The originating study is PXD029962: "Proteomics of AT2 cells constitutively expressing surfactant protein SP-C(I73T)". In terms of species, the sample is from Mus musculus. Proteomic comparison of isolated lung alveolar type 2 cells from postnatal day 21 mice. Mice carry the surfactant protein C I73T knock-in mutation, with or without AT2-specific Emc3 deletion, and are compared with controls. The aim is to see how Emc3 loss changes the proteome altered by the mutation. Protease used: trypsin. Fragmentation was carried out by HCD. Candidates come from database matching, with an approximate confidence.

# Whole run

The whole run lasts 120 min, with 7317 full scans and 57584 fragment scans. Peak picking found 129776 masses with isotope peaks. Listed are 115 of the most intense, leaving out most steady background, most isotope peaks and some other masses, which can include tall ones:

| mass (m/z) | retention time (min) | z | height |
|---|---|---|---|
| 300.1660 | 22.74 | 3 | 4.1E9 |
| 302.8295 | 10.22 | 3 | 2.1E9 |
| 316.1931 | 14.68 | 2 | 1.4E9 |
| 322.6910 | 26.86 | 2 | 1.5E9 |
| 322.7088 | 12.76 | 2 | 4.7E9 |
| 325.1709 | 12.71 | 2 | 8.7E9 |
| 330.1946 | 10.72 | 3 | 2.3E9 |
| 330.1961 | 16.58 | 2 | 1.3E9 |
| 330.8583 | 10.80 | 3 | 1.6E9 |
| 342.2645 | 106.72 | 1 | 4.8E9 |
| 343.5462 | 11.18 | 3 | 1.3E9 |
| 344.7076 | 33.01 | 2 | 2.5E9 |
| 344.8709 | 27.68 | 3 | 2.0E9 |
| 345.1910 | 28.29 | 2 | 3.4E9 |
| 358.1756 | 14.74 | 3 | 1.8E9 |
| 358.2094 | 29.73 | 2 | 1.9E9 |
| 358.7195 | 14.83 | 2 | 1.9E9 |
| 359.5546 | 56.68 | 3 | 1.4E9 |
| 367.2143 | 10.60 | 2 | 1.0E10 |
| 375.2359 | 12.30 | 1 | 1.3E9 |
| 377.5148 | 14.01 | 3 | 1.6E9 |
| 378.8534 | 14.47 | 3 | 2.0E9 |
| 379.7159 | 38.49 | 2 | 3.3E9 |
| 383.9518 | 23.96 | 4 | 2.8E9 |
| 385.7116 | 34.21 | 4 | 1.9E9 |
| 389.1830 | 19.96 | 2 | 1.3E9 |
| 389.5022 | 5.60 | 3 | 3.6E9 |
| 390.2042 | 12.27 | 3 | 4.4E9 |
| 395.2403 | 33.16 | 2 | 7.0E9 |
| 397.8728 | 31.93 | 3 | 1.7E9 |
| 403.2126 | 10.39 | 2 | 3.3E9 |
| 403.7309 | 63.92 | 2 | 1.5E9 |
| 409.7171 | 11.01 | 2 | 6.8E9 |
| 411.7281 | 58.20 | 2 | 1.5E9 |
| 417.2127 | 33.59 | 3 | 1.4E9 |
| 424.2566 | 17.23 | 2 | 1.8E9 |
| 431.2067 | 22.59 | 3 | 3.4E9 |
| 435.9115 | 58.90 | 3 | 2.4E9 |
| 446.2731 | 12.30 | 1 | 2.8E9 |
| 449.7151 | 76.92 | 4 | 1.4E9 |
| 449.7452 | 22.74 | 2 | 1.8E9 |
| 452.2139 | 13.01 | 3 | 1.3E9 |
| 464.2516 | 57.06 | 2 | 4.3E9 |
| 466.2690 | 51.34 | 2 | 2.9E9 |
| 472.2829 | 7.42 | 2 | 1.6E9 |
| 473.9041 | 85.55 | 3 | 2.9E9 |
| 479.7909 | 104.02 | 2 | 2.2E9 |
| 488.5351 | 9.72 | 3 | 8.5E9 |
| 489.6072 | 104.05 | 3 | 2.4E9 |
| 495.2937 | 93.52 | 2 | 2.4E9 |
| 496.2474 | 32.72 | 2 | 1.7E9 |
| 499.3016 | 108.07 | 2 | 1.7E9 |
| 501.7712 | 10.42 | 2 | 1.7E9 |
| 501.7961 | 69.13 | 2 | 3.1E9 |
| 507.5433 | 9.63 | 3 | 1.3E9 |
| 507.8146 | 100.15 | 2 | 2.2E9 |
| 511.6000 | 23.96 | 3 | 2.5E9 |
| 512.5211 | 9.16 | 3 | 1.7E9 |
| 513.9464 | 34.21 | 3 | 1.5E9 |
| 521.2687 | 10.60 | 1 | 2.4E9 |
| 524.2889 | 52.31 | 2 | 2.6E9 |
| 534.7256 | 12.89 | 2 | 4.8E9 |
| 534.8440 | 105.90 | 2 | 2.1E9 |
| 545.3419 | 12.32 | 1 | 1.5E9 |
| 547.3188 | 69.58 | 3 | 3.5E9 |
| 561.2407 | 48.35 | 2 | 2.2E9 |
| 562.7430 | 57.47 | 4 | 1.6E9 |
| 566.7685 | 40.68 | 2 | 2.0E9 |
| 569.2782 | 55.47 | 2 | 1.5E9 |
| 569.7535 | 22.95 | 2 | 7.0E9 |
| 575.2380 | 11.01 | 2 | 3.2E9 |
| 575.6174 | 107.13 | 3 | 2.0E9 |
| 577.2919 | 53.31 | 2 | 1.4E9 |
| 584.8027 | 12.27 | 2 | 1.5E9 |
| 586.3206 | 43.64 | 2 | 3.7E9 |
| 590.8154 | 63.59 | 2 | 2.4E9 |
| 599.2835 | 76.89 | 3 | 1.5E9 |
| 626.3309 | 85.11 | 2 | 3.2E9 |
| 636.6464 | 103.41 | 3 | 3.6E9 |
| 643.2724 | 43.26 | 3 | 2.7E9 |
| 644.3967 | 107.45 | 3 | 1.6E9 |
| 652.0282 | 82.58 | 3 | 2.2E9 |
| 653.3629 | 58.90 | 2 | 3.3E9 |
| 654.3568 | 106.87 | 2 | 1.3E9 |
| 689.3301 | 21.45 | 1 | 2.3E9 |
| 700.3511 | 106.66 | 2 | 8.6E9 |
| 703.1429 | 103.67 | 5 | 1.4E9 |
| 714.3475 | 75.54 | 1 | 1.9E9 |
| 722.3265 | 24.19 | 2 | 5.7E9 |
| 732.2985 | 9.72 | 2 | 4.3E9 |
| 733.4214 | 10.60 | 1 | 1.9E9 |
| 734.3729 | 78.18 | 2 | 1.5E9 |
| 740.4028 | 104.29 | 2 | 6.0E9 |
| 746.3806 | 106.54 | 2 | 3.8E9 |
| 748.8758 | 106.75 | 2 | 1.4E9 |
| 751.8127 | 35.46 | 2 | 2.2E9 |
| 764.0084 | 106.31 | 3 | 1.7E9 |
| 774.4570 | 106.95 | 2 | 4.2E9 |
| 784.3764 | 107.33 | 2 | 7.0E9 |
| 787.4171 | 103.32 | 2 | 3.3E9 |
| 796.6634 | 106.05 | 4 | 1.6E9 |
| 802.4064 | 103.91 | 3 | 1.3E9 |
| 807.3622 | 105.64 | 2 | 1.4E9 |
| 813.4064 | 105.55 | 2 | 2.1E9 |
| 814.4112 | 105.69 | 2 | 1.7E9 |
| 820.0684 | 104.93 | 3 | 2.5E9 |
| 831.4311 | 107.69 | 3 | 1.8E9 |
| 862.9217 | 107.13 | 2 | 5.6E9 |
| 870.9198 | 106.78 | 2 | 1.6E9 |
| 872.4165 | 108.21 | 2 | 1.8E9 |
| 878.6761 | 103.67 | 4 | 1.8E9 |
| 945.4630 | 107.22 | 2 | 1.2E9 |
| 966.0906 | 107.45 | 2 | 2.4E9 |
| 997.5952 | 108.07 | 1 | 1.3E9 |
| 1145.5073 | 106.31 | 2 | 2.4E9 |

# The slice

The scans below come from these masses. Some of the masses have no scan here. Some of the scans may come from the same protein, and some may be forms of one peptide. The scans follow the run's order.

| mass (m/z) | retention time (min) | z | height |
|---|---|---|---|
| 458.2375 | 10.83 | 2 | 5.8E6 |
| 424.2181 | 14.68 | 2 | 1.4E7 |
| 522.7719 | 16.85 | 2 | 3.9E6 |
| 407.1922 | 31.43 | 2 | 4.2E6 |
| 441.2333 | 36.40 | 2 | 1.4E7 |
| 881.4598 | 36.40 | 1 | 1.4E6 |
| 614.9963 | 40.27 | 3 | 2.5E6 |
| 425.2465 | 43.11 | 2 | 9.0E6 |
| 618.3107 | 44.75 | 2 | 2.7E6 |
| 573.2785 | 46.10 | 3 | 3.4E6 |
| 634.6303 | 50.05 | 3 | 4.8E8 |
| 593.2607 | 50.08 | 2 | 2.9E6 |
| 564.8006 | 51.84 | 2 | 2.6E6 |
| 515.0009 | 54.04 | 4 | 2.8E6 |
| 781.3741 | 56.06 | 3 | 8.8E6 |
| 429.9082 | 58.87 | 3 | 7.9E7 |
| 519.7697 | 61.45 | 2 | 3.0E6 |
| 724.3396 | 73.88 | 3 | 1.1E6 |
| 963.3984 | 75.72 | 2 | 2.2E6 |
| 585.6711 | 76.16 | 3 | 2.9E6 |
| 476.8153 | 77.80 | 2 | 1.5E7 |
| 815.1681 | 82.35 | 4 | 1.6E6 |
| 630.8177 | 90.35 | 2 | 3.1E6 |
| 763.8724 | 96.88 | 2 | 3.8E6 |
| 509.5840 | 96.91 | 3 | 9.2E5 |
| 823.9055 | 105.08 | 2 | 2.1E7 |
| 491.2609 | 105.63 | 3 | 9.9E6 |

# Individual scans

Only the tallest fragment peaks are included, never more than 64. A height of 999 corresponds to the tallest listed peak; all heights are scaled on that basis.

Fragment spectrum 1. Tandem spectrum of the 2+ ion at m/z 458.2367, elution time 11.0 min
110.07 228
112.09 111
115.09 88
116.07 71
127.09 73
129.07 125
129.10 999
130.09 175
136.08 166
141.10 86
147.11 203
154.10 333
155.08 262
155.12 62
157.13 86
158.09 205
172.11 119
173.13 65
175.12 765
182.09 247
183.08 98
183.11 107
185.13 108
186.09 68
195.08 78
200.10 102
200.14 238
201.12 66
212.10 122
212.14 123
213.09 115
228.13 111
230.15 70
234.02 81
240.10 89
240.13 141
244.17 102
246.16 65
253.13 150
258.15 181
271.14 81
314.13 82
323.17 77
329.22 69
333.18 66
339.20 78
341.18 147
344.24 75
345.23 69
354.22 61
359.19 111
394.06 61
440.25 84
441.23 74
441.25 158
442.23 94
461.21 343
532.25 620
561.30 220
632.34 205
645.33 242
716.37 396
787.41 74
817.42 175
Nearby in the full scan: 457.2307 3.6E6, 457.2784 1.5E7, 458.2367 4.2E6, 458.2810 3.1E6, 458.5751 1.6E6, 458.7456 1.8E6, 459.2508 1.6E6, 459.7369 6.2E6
Putative peptide: QAALAGNDR (confidence 0.99)
From: Golgi membrane protein 1 (Golm1, Q91XA2)
Peak annotations: imm(R-17) 112.09; y1-17 158.09; a2 172.11; y1 175.12; b2-18 182.09; b2-17 183.08; b2 200.10; b3-18 253.13; b3 271.14; y6(2+) 323.17; y4 461.21; y5 532.25; y6 645.33; y7 716.37; y8 787.41
Probably mixed in: VGQASEVAR, 2+, precursor 458.75. Ions: y2 246.16; y3 345.23; y5 561.30; y6 632.34; y8 817.42

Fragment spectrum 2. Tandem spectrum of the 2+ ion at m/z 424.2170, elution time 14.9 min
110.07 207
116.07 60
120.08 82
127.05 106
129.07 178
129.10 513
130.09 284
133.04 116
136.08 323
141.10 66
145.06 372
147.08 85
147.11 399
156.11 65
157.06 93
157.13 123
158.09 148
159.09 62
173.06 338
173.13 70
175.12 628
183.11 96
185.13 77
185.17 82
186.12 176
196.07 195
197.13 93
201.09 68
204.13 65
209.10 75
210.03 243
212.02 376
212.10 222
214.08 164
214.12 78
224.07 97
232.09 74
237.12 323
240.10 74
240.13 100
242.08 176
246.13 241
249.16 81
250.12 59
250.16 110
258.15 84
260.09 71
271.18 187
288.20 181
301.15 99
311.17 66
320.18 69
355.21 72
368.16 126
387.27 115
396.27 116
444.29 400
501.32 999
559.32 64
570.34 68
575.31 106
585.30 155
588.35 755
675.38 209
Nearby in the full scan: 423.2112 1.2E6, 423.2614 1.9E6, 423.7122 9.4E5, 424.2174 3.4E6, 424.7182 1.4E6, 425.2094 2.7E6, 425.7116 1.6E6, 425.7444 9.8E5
Putative peptide: DGSSGGVIR (confidence 0.99)
From: Proteasome subunit beta type-6 (Psmb6, Q60692)
Peak annotations: a2 145.06; y1-17 158.09; b2 173.06; y1 175.12; GGV internal 214.12; a3 232.09; b3-18 242.08; b3 260.09; y2-17 271.18; y2 288.20; SGGV internal 301.15; y3 387.27; y4 444.29; y5 501.32; y6-18 570.34; y6 588.35; y7 675.38

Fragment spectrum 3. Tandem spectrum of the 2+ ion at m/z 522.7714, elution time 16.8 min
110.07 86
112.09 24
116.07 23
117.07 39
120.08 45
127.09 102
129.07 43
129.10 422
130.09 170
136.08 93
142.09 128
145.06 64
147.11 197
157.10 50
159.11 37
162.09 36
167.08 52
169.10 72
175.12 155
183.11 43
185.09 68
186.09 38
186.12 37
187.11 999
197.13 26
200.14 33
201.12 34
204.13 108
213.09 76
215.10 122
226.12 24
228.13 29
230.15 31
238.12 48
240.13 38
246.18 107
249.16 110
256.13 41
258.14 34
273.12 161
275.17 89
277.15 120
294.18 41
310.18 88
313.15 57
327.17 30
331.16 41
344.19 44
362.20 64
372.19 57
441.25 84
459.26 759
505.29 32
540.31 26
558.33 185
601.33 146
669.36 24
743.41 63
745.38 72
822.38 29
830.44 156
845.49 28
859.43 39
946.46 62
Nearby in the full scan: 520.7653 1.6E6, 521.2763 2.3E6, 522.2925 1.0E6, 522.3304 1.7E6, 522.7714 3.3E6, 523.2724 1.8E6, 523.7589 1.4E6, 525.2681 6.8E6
Putative peptide: DVSGQVPSAGK (confidence 0.99)
From: Chloride channel CLIC-like protein 1 (Clcc1, Q99LI2)
Peak annotations: SG-28 internal 117.07; AG internal 129.07; y1-18 129.10; y1-17 130.09; SG internal 145.06; y1 147.11; PS-28 internal 157.10; PS-18 internal 167.08; PS internal 185.09; GQ internal 186.09; y2-18 186.12; a2 187.11; VP internal 197.13; QV-28 internal 200.14; y2 204.13; b2 215.10; QV internal 228.13; PSA-18 internal 238.12; PSA internal 256.13; y3-17 258.14; SGQ internal 273.12; y3 275.17; PSAG internal 313.15; y4-18 344.19; y4 362.20; VSGQ internal 372.19; y5-18 441.25; y5 459.26; y6-18 540.31; y6 558.33; y7-17 669.36; y8 743.41; y9 830.44

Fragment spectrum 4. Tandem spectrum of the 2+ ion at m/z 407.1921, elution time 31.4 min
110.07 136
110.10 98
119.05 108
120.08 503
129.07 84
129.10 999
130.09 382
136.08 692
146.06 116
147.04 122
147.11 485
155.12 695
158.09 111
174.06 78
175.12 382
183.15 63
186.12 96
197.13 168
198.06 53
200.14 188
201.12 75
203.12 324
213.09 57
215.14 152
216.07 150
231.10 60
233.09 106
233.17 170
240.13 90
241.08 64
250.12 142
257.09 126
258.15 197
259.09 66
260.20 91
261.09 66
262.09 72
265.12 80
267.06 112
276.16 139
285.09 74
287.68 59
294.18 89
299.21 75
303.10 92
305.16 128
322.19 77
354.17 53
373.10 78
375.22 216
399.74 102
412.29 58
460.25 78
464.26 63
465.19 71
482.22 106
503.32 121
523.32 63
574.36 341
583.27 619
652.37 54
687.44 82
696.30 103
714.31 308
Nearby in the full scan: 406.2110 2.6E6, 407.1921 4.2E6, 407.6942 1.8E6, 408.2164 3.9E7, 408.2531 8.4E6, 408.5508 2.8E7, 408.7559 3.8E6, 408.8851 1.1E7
Putative peptide: no reliable match

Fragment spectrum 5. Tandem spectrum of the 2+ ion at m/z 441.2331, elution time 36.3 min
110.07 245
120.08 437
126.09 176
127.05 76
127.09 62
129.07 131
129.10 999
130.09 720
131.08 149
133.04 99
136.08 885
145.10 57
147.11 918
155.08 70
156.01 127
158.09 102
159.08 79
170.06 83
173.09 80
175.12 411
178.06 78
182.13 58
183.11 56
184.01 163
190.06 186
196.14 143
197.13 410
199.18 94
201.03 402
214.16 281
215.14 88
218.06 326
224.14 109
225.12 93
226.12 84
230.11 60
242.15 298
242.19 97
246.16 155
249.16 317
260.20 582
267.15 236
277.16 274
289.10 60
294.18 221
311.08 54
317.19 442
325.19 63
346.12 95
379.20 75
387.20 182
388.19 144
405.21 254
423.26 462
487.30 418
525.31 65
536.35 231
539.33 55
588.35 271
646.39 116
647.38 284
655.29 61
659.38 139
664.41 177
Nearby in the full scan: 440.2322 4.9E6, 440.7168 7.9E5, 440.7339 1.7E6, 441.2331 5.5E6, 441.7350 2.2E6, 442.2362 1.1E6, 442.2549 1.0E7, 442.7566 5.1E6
Putative peptide: GC(cam)QIYLK (confidence 0.99)
From: Glutamyl aminopeptidase (Enpep, P16406)
Peak annotations: y1-18 129.10; y1-17 130.09; imm(C(cam)) 133.04; imm(Y) 136.08; y1 147.11; a2 190.06; b2 218.06; y2-18 242.19; y2 260.20; b3 346.12; QIY internal 405.21; y3 423.26; y4 536.35; y5-17 647.38; y5 664.41

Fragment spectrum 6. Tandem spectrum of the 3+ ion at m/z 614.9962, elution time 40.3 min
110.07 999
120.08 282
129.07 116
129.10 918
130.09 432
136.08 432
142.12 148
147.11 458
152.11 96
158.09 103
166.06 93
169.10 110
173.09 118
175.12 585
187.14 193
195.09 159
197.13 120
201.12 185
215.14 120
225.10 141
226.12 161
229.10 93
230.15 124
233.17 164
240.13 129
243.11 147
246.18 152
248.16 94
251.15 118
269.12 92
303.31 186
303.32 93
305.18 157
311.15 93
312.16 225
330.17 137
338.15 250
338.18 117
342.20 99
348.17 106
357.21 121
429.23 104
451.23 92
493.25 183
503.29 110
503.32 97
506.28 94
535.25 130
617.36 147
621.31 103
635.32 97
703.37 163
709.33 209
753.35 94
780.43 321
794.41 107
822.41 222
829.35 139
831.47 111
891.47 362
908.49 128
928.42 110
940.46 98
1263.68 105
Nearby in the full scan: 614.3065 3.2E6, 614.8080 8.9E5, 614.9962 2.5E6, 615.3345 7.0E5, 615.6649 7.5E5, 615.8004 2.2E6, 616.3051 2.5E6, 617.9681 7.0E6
Putative peptide: LTDIHGNALQYNKEVK (confidence 0.99)
From: 3'(2'),5'-bisphosphate nucleotidase 1 (Bpnt1, Q9Z0S1)
Peak annotations: imm(H) 110.07; y1-18 129.10; y1-17 130.09; imm(Y) 136.08; y1 147.11; a2 187.14; b2-18 197.13; b2 215.14; GNA internal 243.11; y2 246.18; b3-18 312.16; b3 330.17; y3-18 357.21; y4 503.32; YNKE internal 535.25; y5 617.36; y6 780.43; a8 794.41; b8 822.41; y7 908.49; y11 1263.68

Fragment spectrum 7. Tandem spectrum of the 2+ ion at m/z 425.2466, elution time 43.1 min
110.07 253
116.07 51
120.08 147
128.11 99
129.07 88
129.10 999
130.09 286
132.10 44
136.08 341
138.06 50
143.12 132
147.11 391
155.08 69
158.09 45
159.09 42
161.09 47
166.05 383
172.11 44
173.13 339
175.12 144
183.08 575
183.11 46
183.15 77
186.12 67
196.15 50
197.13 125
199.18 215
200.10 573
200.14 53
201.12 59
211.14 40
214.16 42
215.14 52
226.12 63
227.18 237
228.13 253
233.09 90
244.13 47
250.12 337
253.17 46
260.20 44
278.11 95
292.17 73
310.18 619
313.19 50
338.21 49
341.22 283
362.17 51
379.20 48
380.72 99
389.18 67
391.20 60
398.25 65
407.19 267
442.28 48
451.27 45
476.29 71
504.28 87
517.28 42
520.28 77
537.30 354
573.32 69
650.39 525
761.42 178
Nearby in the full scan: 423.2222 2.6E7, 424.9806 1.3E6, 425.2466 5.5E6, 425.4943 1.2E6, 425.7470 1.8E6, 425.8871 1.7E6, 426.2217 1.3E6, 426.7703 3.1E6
Putative peptide: AQLLNYK (confidence 0.45)
From: Glutamyl aminopeptidase (Enpep, P16406), if the peptide is right
Peak annotations: y1-18 129.10; y1-17 130.09; imm(Y) 136.08; y1 147.11; a2 172.11; b2-17 183.08; LL-28 internal 199.18; b2 200.10; LN-28 internal 200.14; LL internal 227.18; LN internal 228.13; NY-28 internal 250.12; NY internal 278.11; y2-18 292.17; y2 310.18; b3 313.19; LLN internal 341.22; LNY internal 391.20; y3-17 407.19; LLNY internal 504.28; y4-17 520.28; y4 537.30; y5 650.39; y6-17 761.42

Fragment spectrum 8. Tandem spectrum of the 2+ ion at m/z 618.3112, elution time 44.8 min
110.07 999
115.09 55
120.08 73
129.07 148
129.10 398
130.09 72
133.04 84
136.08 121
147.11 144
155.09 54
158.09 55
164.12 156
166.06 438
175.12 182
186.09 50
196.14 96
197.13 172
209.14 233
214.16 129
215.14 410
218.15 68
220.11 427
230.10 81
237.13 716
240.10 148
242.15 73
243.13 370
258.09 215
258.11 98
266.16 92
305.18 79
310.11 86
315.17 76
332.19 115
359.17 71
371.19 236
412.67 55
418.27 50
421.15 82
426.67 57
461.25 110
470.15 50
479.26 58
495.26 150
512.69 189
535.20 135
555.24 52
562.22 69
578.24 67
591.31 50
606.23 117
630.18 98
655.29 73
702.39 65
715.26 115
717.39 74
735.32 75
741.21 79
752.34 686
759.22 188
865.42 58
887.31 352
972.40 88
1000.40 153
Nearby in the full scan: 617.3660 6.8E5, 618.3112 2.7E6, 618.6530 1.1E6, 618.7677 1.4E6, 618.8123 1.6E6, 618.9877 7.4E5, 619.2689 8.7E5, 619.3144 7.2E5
Putative peptide: IEQIPC(cam)YNAK (confidence 0.99)
From: Nuclear pore complex protein Nup98-Nup96 (Nup98, Q6PFD9)
Peak annotations: y1-18 129.10; y1-17 130.09; imm(C(cam)) 133.04; imm(Y) 136.08; y1 147.11; a2 215.14; y2 218.15; b2 243.13; y3-17 315.17; y3 332.19; b3 371.19; PC(cam)Y internal 421.15; y4 495.26; PC(cam)YN internal 535.20; PC(cam)YNA internal 606.23; y5 655.29; y6-17 735.32; y6 752.34; y7 865.42

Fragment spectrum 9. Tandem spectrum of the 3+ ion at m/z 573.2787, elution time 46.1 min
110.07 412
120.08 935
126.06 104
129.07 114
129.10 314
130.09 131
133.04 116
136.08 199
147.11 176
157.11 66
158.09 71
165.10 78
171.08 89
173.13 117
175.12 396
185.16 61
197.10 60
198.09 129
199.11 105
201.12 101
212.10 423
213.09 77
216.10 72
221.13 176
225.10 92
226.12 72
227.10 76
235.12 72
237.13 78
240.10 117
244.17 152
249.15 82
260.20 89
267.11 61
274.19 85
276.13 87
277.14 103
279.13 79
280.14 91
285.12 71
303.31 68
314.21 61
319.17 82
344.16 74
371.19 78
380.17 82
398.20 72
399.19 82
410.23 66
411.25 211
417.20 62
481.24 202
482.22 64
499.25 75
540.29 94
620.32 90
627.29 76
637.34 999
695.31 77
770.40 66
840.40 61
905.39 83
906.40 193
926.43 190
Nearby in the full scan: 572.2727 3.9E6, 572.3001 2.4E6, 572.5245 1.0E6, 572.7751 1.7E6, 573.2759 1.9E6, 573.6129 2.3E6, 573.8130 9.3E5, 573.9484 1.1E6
Putative peptide: QSSLTFQSSDPEHVR (confidence 0.99)
From: Cordon-bleu protein-like 1 (Cobll1, Q3UMF0)
Peak annotations: imm(H) 110.07; imm(F) 120.08; y1-18 157.11; y1-17 158.09; SL-28 internal 173.13; y1 175.12; b2-18 198.09; PE-28 internal 199.11; SL internal 201.12; DP internal 213.09; b2 216.10; PE internal 227.10; HV internal 237.13; EH internal 267.11; y2 274.19; FQ internal 276.13; b3-18 285.12; y5(2+) 319.17; b4-18 398.20; b4-17 399.19; y3 411.25; b5-18 499.25; y4 540.29; y5-17 620.32; y5 637.34; y8 926.43

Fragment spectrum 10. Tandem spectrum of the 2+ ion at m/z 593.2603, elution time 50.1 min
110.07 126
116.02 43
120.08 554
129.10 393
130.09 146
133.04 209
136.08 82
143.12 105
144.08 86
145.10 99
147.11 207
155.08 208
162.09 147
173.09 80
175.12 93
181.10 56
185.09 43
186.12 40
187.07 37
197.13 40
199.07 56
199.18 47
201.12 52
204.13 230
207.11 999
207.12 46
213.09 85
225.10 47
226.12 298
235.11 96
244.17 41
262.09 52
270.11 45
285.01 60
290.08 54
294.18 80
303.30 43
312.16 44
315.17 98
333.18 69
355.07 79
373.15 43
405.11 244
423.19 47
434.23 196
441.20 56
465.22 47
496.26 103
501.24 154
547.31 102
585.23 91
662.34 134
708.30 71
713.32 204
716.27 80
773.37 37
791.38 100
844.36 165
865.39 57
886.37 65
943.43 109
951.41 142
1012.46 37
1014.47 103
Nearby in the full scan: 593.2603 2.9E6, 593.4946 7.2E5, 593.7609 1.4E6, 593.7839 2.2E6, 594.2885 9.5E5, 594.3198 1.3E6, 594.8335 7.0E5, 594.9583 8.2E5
Putative peptide: SFC(cam)EDLTEGK (confidence 0.99)
From: Geranylgeranyl pyrophosphate synthase (Ggps1, Q9WTN0)
Peak annotations: imm(F) 120.08; y1-18 129.10; y1-17 130.09; imm(C(cam)) 133.04; y1 147.11; y2-18 186.12; y2 204.13; a2 207.11; b2 235.11; y3-18 315.17; y3 333.18; C(cam)ED internal 405.11; y4 434.23; y5 547.31; y6 662.34; y7-18 773.37; y7 791.38; y8 951.41

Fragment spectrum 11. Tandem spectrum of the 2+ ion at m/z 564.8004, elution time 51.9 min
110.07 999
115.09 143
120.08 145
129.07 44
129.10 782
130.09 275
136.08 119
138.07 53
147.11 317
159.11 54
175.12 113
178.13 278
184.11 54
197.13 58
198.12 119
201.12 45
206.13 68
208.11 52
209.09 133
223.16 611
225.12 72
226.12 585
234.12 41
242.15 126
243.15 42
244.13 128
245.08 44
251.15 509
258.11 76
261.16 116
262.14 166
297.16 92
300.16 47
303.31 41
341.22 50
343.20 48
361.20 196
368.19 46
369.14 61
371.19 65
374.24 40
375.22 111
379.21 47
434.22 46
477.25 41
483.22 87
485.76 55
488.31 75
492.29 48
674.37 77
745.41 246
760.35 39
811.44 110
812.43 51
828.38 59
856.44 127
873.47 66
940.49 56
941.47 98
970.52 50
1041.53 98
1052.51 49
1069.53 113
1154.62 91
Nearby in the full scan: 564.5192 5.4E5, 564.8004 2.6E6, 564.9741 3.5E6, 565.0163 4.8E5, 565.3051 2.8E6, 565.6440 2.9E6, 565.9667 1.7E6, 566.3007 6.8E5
Putative peptide: ASPQAADLLDK (confidence 0.99)
From: Mitogen-activated protein kinase 13 (Mapk13, Q9Z1B7)
Peak annotations: y1-18 129.10; y1-17 130.09; y1 147.11; y2-18 244.13; y2 262.14; y3 375.22; y9-17(2+) 477.25; y9(2+) 485.76; y4 488.31; y6 674.37; y7 745.41; y8-17 856.44; y8 873.47; y9 970.52

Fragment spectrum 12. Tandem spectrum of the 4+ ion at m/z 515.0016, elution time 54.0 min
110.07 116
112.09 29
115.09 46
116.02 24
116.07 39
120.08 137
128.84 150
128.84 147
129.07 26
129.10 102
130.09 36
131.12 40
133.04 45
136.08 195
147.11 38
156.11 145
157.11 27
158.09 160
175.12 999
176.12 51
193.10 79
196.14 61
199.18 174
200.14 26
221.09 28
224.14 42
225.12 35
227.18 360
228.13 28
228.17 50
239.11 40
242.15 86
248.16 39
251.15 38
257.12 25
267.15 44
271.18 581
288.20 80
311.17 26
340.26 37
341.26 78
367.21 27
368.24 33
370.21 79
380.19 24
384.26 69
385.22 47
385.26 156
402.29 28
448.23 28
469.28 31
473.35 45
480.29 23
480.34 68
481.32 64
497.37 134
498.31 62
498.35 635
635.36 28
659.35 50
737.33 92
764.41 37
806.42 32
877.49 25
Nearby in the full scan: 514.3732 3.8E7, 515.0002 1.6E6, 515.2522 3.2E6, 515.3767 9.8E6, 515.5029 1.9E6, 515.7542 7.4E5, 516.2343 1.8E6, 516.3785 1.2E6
Putative peptide: IQQVDC(cam)SGYELEHLHTK (confidence 0.99)
From: Nuclear pore complex protein Nup98-Nup96 (Nup98, Q6PFD9)
Peak annotations: imm(H) 110.07; y2-17(2+) 116.07; y1-18 129.10; y1-17 130.09; imm(C(cam)) 133.04; imm(Y) 136.08; y1 147.11; b2-18 224.14; b2-17 225.12; b2 242.15; y2 248.16; y3-18 367.21; b3 370.21; y3 385.22; b4 469.28; y4-18 480.29; y4 498.31; y5 635.36; y6 764.41; y7 877.49

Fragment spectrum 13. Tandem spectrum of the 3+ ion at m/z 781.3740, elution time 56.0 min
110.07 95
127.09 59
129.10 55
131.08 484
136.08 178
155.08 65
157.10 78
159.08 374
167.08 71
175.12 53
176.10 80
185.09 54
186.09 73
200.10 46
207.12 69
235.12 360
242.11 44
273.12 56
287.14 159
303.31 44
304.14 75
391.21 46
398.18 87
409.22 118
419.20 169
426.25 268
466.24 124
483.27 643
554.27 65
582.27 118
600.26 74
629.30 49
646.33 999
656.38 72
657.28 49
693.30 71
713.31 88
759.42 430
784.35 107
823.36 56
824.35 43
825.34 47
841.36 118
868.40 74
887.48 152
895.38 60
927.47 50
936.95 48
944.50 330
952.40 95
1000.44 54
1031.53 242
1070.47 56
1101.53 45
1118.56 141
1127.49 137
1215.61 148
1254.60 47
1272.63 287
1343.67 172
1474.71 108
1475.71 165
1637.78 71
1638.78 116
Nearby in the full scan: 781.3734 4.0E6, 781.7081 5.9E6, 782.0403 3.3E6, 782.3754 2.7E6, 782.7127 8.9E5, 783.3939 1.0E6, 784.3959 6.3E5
Putative peptide: SAQPSPHYMAGPSSGQIYGPGPR (confidence 0.99)
From: Lipoma-preferred partner homolog (Lpp, Q8BFW7)
Peak annotations: imm(H) 110.07; GP-28 internal 127.09; a2 131.08; imm(Y) 136.08; GP internal 155.08; PS-28 internal 157.10; b2 159.08; PS-18 internal 167.08; y1 175.12; PS internal 185.09; GQ internal 186.09; AQ internal 200.10; PH-28 internal 207.12; PH internal 235.12; GPS internal 242.11; SGQ internal 273.12; b3 287.14; PHY internal 398.18; y4-17 409.22; PSPH internal 419.20; y4 426.25; y5-17 466.24; y5 483.27; PSPHY internal 582.27; PHYMA internal 600.26; y6-17 629.30; y6 646.33; PHYMAG internal 657.28; PSPHYM internal 713.31; y7 759.42; b8 868.40; y8 887.48; y9-17 927.47; y9 944.50; y10 1031.53; b10 1070.47; y11-17 1101.53; y11 1118.56; b11 1127.49; y12 1215.61; y13 1272.63; y14 1343.67; y15 1474.71; y15+i 1475.71; y16 1637.78; y16+i 1638.78

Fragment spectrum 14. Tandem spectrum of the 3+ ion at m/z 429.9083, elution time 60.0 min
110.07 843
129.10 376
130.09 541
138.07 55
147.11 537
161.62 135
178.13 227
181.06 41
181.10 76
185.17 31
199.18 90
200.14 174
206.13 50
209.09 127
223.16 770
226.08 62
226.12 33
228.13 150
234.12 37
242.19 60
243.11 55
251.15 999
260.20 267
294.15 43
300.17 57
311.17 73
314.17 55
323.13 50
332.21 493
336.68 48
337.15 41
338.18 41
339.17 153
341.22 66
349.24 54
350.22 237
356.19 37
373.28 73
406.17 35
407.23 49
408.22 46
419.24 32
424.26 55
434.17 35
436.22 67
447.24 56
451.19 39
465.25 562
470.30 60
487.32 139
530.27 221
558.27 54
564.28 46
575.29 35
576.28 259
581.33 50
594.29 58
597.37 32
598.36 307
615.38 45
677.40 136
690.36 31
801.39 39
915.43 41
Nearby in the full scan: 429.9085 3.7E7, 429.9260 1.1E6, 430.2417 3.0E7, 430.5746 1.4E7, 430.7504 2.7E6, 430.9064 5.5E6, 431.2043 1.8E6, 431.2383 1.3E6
Putative peptide: not identified

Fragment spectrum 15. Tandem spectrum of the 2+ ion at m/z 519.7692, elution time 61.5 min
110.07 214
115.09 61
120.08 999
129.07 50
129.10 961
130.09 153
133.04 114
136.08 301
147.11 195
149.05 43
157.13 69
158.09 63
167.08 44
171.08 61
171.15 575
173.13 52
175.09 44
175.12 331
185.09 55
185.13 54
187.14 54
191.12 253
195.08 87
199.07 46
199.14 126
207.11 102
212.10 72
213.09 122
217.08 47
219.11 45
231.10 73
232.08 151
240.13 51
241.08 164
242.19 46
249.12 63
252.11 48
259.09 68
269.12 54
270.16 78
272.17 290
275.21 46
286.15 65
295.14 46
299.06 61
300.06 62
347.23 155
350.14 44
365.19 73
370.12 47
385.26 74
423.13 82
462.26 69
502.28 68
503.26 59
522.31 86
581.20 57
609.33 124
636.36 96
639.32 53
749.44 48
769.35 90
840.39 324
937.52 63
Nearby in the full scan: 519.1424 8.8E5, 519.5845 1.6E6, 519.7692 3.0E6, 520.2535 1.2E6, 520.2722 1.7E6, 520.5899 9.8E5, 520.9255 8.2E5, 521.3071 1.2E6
Putative peptide: VVAC(cam)FDSLK (confidence 0.99)
From: Muscleblind-like protein 3 (Mbnl3, Q8R003)
Peak annotations: imm(F) 120.08; y1-18 129.10; y1-17 130.09; imm(C(cam)) 133.04; y1 147.11; a2 171.15; b2 199.14; a3 242.19; y3 347.23; FDS internal 350.14; C(cam)FD internal 423.13; y4 462.26; y5 609.33; y6 769.35; y7 840.39

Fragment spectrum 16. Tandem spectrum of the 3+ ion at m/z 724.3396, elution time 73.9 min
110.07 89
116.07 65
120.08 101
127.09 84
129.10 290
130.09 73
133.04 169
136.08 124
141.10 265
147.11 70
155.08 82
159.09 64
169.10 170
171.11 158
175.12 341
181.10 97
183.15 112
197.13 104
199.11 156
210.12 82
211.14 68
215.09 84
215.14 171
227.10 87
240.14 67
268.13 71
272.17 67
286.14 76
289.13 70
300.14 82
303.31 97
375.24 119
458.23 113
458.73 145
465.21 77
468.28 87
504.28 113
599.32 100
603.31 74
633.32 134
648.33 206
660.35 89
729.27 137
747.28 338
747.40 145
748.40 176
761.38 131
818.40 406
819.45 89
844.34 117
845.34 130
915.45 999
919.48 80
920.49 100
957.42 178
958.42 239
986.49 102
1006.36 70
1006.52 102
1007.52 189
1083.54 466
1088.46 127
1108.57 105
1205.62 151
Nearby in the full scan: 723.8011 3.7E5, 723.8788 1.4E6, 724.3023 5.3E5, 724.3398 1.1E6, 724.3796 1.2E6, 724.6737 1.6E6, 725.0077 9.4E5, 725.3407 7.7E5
Putative peptide: C(pyrocam)SVC(cam)KEPIMPAPGQEETVR (confidence 0.70)
From: Lipoma-preferred partner homolog (Lpp, Q8BFW7), if the peptide is right
Peak annotations: PG-28 internal 127.09; imm(C(cam)) 133.04; PA-28 internal 141.10; PG internal 155.08; PA internal 169.10; y1 175.12; PI-28 internal 183.15; EP-28 internal 199.11; PI internal 211.14; EP internal 227.10; C(cam)K internal 289.13; MPA internal 300.14; y3 375.24; y8(2+) 458.23; KEPI internal 468.28; y4 504.28; y5 633.32; b6-18 729.27; b6 747.28; y6 761.38; y7 818.40; b7 844.34; y8 915.45; b8 957.42; y9 986.49; y10 1083.54; b9 1088.46

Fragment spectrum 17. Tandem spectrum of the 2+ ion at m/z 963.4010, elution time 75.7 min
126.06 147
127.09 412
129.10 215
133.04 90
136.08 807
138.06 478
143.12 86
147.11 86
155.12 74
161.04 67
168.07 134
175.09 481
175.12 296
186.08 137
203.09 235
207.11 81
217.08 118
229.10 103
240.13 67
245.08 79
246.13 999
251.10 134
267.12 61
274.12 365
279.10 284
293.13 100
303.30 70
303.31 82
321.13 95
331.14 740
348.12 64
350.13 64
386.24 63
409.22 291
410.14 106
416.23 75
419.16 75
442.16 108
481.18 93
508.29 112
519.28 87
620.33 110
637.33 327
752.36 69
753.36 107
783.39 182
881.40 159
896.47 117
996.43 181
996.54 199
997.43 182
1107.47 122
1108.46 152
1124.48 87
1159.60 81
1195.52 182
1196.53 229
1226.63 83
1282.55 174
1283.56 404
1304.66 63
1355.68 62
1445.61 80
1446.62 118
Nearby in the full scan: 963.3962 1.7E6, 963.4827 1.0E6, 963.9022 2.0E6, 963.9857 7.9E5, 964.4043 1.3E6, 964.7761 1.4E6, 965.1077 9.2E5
Putative peptide: AMYDYSAQDEDEVSFR (confidence 0.99)
From: LIM zinc-binding domain-containing Nebulette (Nebl, Q9DC07)
Peak annotations: imm(Y) 136.08; a2 175.09; y1 175.12; b2 203.09; y3 409.22; MYD internal 410.14; YDY internal 442.16; b4 481.18; y4 508.29; y5 637.33; y6 752.36; y7 881.40; y8 996.43; y8+i 997.43; y9-17 1107.47; y9-17+i 1108.46; y9 1124.48; y10 1195.52; y10+i 1196.53; y11 1282.55; y12 1445.61; y12+i 1446.62

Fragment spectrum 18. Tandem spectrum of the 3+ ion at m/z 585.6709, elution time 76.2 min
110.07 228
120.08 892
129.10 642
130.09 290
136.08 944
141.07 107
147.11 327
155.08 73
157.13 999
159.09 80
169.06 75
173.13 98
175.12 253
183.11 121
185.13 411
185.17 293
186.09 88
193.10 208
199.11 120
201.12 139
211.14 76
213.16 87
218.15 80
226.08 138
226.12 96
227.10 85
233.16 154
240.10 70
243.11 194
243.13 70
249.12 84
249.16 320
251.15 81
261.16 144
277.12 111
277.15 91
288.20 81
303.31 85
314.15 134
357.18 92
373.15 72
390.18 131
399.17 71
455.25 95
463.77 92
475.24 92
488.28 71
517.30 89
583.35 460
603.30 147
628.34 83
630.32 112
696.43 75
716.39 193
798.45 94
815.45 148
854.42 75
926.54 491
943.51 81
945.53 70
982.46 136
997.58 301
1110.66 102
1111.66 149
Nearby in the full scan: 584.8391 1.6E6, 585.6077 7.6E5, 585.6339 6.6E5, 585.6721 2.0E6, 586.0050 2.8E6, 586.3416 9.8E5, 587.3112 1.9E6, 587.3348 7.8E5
Putative peptide: ALANQFLAPGRVPTTAK (confidence 0.90)
From: Vesicle transport protein USE1 (Use1, Q9CQ56)
Peak annotations: imm(F) 120.08; y1-18 129.10; y1-17 130.09; y1 147.11; a2 157.13; b2 185.13; y2-17 201.12; y2 218.15; APG internal 226.12; ANQ internal 314.15; NQF internal 390.18; y9(2+) 463.77; y5 517.30; y9 926.54; y10 997.58; y11 1110.66

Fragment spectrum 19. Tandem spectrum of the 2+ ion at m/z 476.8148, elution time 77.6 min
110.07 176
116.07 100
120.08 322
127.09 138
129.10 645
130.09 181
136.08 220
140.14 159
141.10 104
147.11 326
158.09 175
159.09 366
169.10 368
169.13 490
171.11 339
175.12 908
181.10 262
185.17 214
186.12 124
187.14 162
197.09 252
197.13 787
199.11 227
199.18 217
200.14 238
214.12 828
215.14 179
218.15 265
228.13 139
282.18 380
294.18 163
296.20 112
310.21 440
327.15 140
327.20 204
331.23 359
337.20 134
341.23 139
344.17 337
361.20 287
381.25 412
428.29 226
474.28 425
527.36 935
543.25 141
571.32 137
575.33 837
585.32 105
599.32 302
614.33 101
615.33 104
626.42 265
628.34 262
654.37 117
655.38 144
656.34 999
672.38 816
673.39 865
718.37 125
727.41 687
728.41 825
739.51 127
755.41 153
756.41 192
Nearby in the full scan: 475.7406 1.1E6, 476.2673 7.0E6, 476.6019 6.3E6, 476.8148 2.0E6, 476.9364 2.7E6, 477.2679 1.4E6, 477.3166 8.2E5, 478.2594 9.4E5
Putative peptide: VNIVPVIAK (confidence 0.99)
From: Septin-2 (Septin2, P42208) (or a close relative)
Peak annotations: y1-18 129.10; y1-17 130.09; y1 147.11; a2 186.12; b2-17 197.09; y2-18 200.14; b2 214.12; y2 218.15; b3 327.20; y3 331.23; y5 527.36; y6 626.42; y7 739.51
Probably mixed in: IAREEGVPTLWR, 3+, precursor 476.27. Ions: y1 175.12; b3 341.23; y2 361.20; y3 474.28; y4 575.33; b5 599.32; b6 656.34; y5 672.38; b7 755.41

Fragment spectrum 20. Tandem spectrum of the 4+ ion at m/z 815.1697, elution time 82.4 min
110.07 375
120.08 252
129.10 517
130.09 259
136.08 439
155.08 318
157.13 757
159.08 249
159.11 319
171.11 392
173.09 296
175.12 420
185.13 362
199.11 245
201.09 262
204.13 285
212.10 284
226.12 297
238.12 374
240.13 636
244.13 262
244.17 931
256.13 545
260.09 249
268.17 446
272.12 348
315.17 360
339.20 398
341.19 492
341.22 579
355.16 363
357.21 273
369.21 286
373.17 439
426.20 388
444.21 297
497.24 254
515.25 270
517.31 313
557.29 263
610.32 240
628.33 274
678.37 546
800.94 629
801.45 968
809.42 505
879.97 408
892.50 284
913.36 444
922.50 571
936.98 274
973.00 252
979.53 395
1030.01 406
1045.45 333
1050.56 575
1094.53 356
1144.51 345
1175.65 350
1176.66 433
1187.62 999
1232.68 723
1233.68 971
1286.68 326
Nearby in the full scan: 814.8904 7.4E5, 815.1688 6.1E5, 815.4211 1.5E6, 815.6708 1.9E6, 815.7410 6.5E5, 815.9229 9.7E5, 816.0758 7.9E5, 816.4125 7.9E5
Putative peptide: AITAAEAPGAGSGSGGSESVPTGIGPVSTLHSLHGK (confidence 0.90)
From: tRNA (34-2'-O)-methyltransferase regulator WDR6 (Wdr6, Q99ME2)
Peak annotations: imm(H) 110.07; y1-18 129.10; y1-17 130.09; a2 157.13; b2 185.13; y2 204.13; APG internal 226.12; PTG-18 internal 238.12; TAA internal 244.13; PTG internal 256.13; b3-18 268.17; AAE internal 272.12; b4-18 339.20; y3 341.19; EAPG internal 355.16; b4 357.21; PTGI internal 369.21; TAAE internal 373.17; b6 557.29; b7-18 610.32; b7 628.33; y6 678.37; y16(2+) 800.94; y16(2+)+i 801.45; y8 892.50; y9 979.53; y11 1175.65; y11+i 1176.66; y12 1232.68; y12+i 1233.68

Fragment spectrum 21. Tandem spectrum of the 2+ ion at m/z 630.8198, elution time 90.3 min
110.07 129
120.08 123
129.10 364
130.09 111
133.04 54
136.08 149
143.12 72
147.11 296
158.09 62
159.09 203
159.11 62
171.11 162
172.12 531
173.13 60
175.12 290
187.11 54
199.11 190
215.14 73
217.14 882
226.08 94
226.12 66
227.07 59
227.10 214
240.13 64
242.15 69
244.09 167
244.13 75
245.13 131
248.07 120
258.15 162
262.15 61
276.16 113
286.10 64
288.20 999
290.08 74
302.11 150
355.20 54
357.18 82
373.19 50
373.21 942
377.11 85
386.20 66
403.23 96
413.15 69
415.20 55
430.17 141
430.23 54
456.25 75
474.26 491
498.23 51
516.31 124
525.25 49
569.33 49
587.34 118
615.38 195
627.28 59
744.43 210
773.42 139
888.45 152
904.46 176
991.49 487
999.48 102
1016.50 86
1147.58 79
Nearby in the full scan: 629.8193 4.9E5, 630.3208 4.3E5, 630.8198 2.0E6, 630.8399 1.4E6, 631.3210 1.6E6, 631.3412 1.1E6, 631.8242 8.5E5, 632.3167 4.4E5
Putative peptide: MLQDWITPEK (confidence 0.99)
From: Glutamyl aminopeptidase (Enpep, P16406)
Peak annotations: y1-18 129.10; y1-17 130.09; y1 147.11; imm(W) 159.09; a2 217.14; b2 245.13; y2-18 258.15; y2 276.16; y3-18 355.20; LQD internal 357.18; b3 373.19; y3 373.21; DWI internal 415.20; QDW internal 430.17; y4-18 456.25; y4 474.26; y5-18 569.33; y5 587.34; y6 773.42; y8-17 999.48; y8 1016.50
Probably mixed in: LGVSC(cam)EVIDLR, 2+, precursor 630.84. Ions: b2 171.11; y1 175.12; y2 288.20; y3 403.23; y4 516.31; y5 615.38; y6 744.43; y7 904.46; y8 991.49; y10 1147.58

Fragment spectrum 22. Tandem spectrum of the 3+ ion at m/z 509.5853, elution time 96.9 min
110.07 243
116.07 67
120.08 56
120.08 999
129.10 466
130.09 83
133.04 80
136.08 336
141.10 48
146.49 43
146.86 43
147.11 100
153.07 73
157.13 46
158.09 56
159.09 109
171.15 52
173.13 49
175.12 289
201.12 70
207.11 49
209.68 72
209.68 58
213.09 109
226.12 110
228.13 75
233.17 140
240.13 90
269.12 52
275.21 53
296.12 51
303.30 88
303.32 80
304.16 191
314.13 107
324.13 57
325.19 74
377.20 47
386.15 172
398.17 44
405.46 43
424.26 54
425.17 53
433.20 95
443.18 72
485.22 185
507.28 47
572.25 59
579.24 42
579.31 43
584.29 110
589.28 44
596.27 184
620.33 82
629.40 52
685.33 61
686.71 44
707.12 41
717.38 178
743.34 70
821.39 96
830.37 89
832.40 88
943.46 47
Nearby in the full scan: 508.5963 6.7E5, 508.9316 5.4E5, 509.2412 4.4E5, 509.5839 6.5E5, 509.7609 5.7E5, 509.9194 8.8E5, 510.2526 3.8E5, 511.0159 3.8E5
Putative peptide: C(cam)PQVVISFYEER (confidence 0.99)
From: Chromobox protein homolog 1 (Cbx1, P83917)
Peak annotations: imm(F) 120.08; a1 133.04; imm(Y) 136.08; y1-17 158.09; IS-28 internal 173.13; y1 175.12; IS internal 201.12; PQ internal 226.12; QV internal 228.13; y2 304.16; PQV internal 325.19; b3 386.15; SFY internal 398.17; PQVV internal 424.26; y3 433.20; b4 485.22; y4-17 579.24; b5 584.29; y4 596.27; y5 743.34; y6 830.37; y7 943.46

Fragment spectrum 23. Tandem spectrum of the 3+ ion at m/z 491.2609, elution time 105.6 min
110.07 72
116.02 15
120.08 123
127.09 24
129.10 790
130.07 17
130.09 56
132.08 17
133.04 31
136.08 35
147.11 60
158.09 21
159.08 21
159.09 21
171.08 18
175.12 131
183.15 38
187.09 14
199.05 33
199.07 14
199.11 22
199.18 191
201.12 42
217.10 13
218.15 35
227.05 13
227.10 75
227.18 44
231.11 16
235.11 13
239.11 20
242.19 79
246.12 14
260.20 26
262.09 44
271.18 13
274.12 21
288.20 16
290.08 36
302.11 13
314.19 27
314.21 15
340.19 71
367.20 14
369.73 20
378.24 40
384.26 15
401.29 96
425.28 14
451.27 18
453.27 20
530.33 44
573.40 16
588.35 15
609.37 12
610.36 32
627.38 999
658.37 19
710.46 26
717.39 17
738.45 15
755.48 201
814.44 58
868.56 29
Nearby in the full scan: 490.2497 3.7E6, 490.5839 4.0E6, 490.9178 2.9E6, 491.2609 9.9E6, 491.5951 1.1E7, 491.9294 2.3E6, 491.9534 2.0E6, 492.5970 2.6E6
Putative peptide: C(cam)EFDPLHTVLLK (confidence 0.90)
From: Cordon-bleu protein-like 1 (Cobll1, Q3UMF0)
Peak annotations: imm(H) 110.07; imm(F) 120.08; y1-18 129.10; y1-17 130.09; a1 133.04; y1 147.11; y2-18 242.19; y2 260.20; a2 262.09; b2 290.08; y5 573.40; y6 710.46

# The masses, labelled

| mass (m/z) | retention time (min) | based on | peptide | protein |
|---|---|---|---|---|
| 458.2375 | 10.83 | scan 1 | QAALAGNDR | Golm1 |
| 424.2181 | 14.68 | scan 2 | DGSSGGVIR | Psmb6 |
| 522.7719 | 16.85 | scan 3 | DVSGQVPSAGK | Clcc1 |
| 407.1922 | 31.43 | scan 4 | unknown | - |
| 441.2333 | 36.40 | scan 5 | GC(cam)QIYLK | Enpep |
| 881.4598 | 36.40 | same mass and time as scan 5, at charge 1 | GC(cam)QIYLK | Enpep |
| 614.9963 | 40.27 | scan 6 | LTDIHGNALQYNKEVK | Bpnt1 |
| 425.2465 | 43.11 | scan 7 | AQLLNYK (only a guess) | Enpep, if the peptide is right |
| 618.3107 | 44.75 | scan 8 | IEQIPC(cam)YNAK | Nup98 |
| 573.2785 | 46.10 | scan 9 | QSSLTFQSSDPEHVR | Cobll1 |
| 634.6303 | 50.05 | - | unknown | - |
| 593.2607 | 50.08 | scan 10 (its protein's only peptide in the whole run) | SFC(cam)EDLTEGK | Ggps1 (rests on one peptide) |
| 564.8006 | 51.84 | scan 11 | ASPQAADLLDK | Mapk13 |
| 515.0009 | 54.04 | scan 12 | IQQVDC(cam)SGYELEHLHTK | Nup98 |
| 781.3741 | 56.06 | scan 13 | SAQPSPHYMAGPSSGQIYGPGPR | Lpp |
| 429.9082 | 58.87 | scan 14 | unknown | - |
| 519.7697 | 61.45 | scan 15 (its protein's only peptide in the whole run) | VVAC(cam)FDSLK | Mbnl3 (rests on one peptide) |
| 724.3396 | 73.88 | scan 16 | C(pyrocam)SVC(cam)KEPIMPAPGQEETVR (uncertain) | Lpp, if the peptide is right |
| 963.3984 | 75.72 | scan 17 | AMYDYSAQDEDEVSFR | Nebl |
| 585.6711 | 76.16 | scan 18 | ALANQFLAPGRVPTTAK | Use1 |
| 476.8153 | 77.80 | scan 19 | VNIVPVIAK | Septin2 (or a close relative) |
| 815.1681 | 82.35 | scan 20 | AITAAEAPGAGSGSGGSESVPTGIGPVSTLHSLHGK | Wdr6 |
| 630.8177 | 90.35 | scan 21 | MLQDWITPEK | Enpep |
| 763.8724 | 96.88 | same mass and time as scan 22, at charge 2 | C(cam)PQVVISFYEER | Cbx1 |
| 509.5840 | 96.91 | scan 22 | C(cam)PQVVISFYEER | Cbx1 |
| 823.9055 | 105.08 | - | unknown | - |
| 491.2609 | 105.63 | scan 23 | C(cam)EFDPLHTVLLK | Cobll1 |

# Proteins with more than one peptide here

- Scans 5 and 21: 2 peptides of Glutamyl aminopeptidase (Enpep, P16406). These scans cover residues 480-489 and 493-499 of its 945 residues. Scan 7 may belong here too.
- Scans 8 and 12: 2 peptides of Nuclear pore complex protein Nup98-Nup96 (Nup98, Q6PFD9). These scans cover residues 1705-1721 and 1729-1738 of its 1816 residues.
- Scans 9 and 23: 2 peptides of Cordon-bleu protein-like 1 (Cobll1, Q3UMF0). These scans cover residues 224-235 and 1213-1227 of its 1273 residues.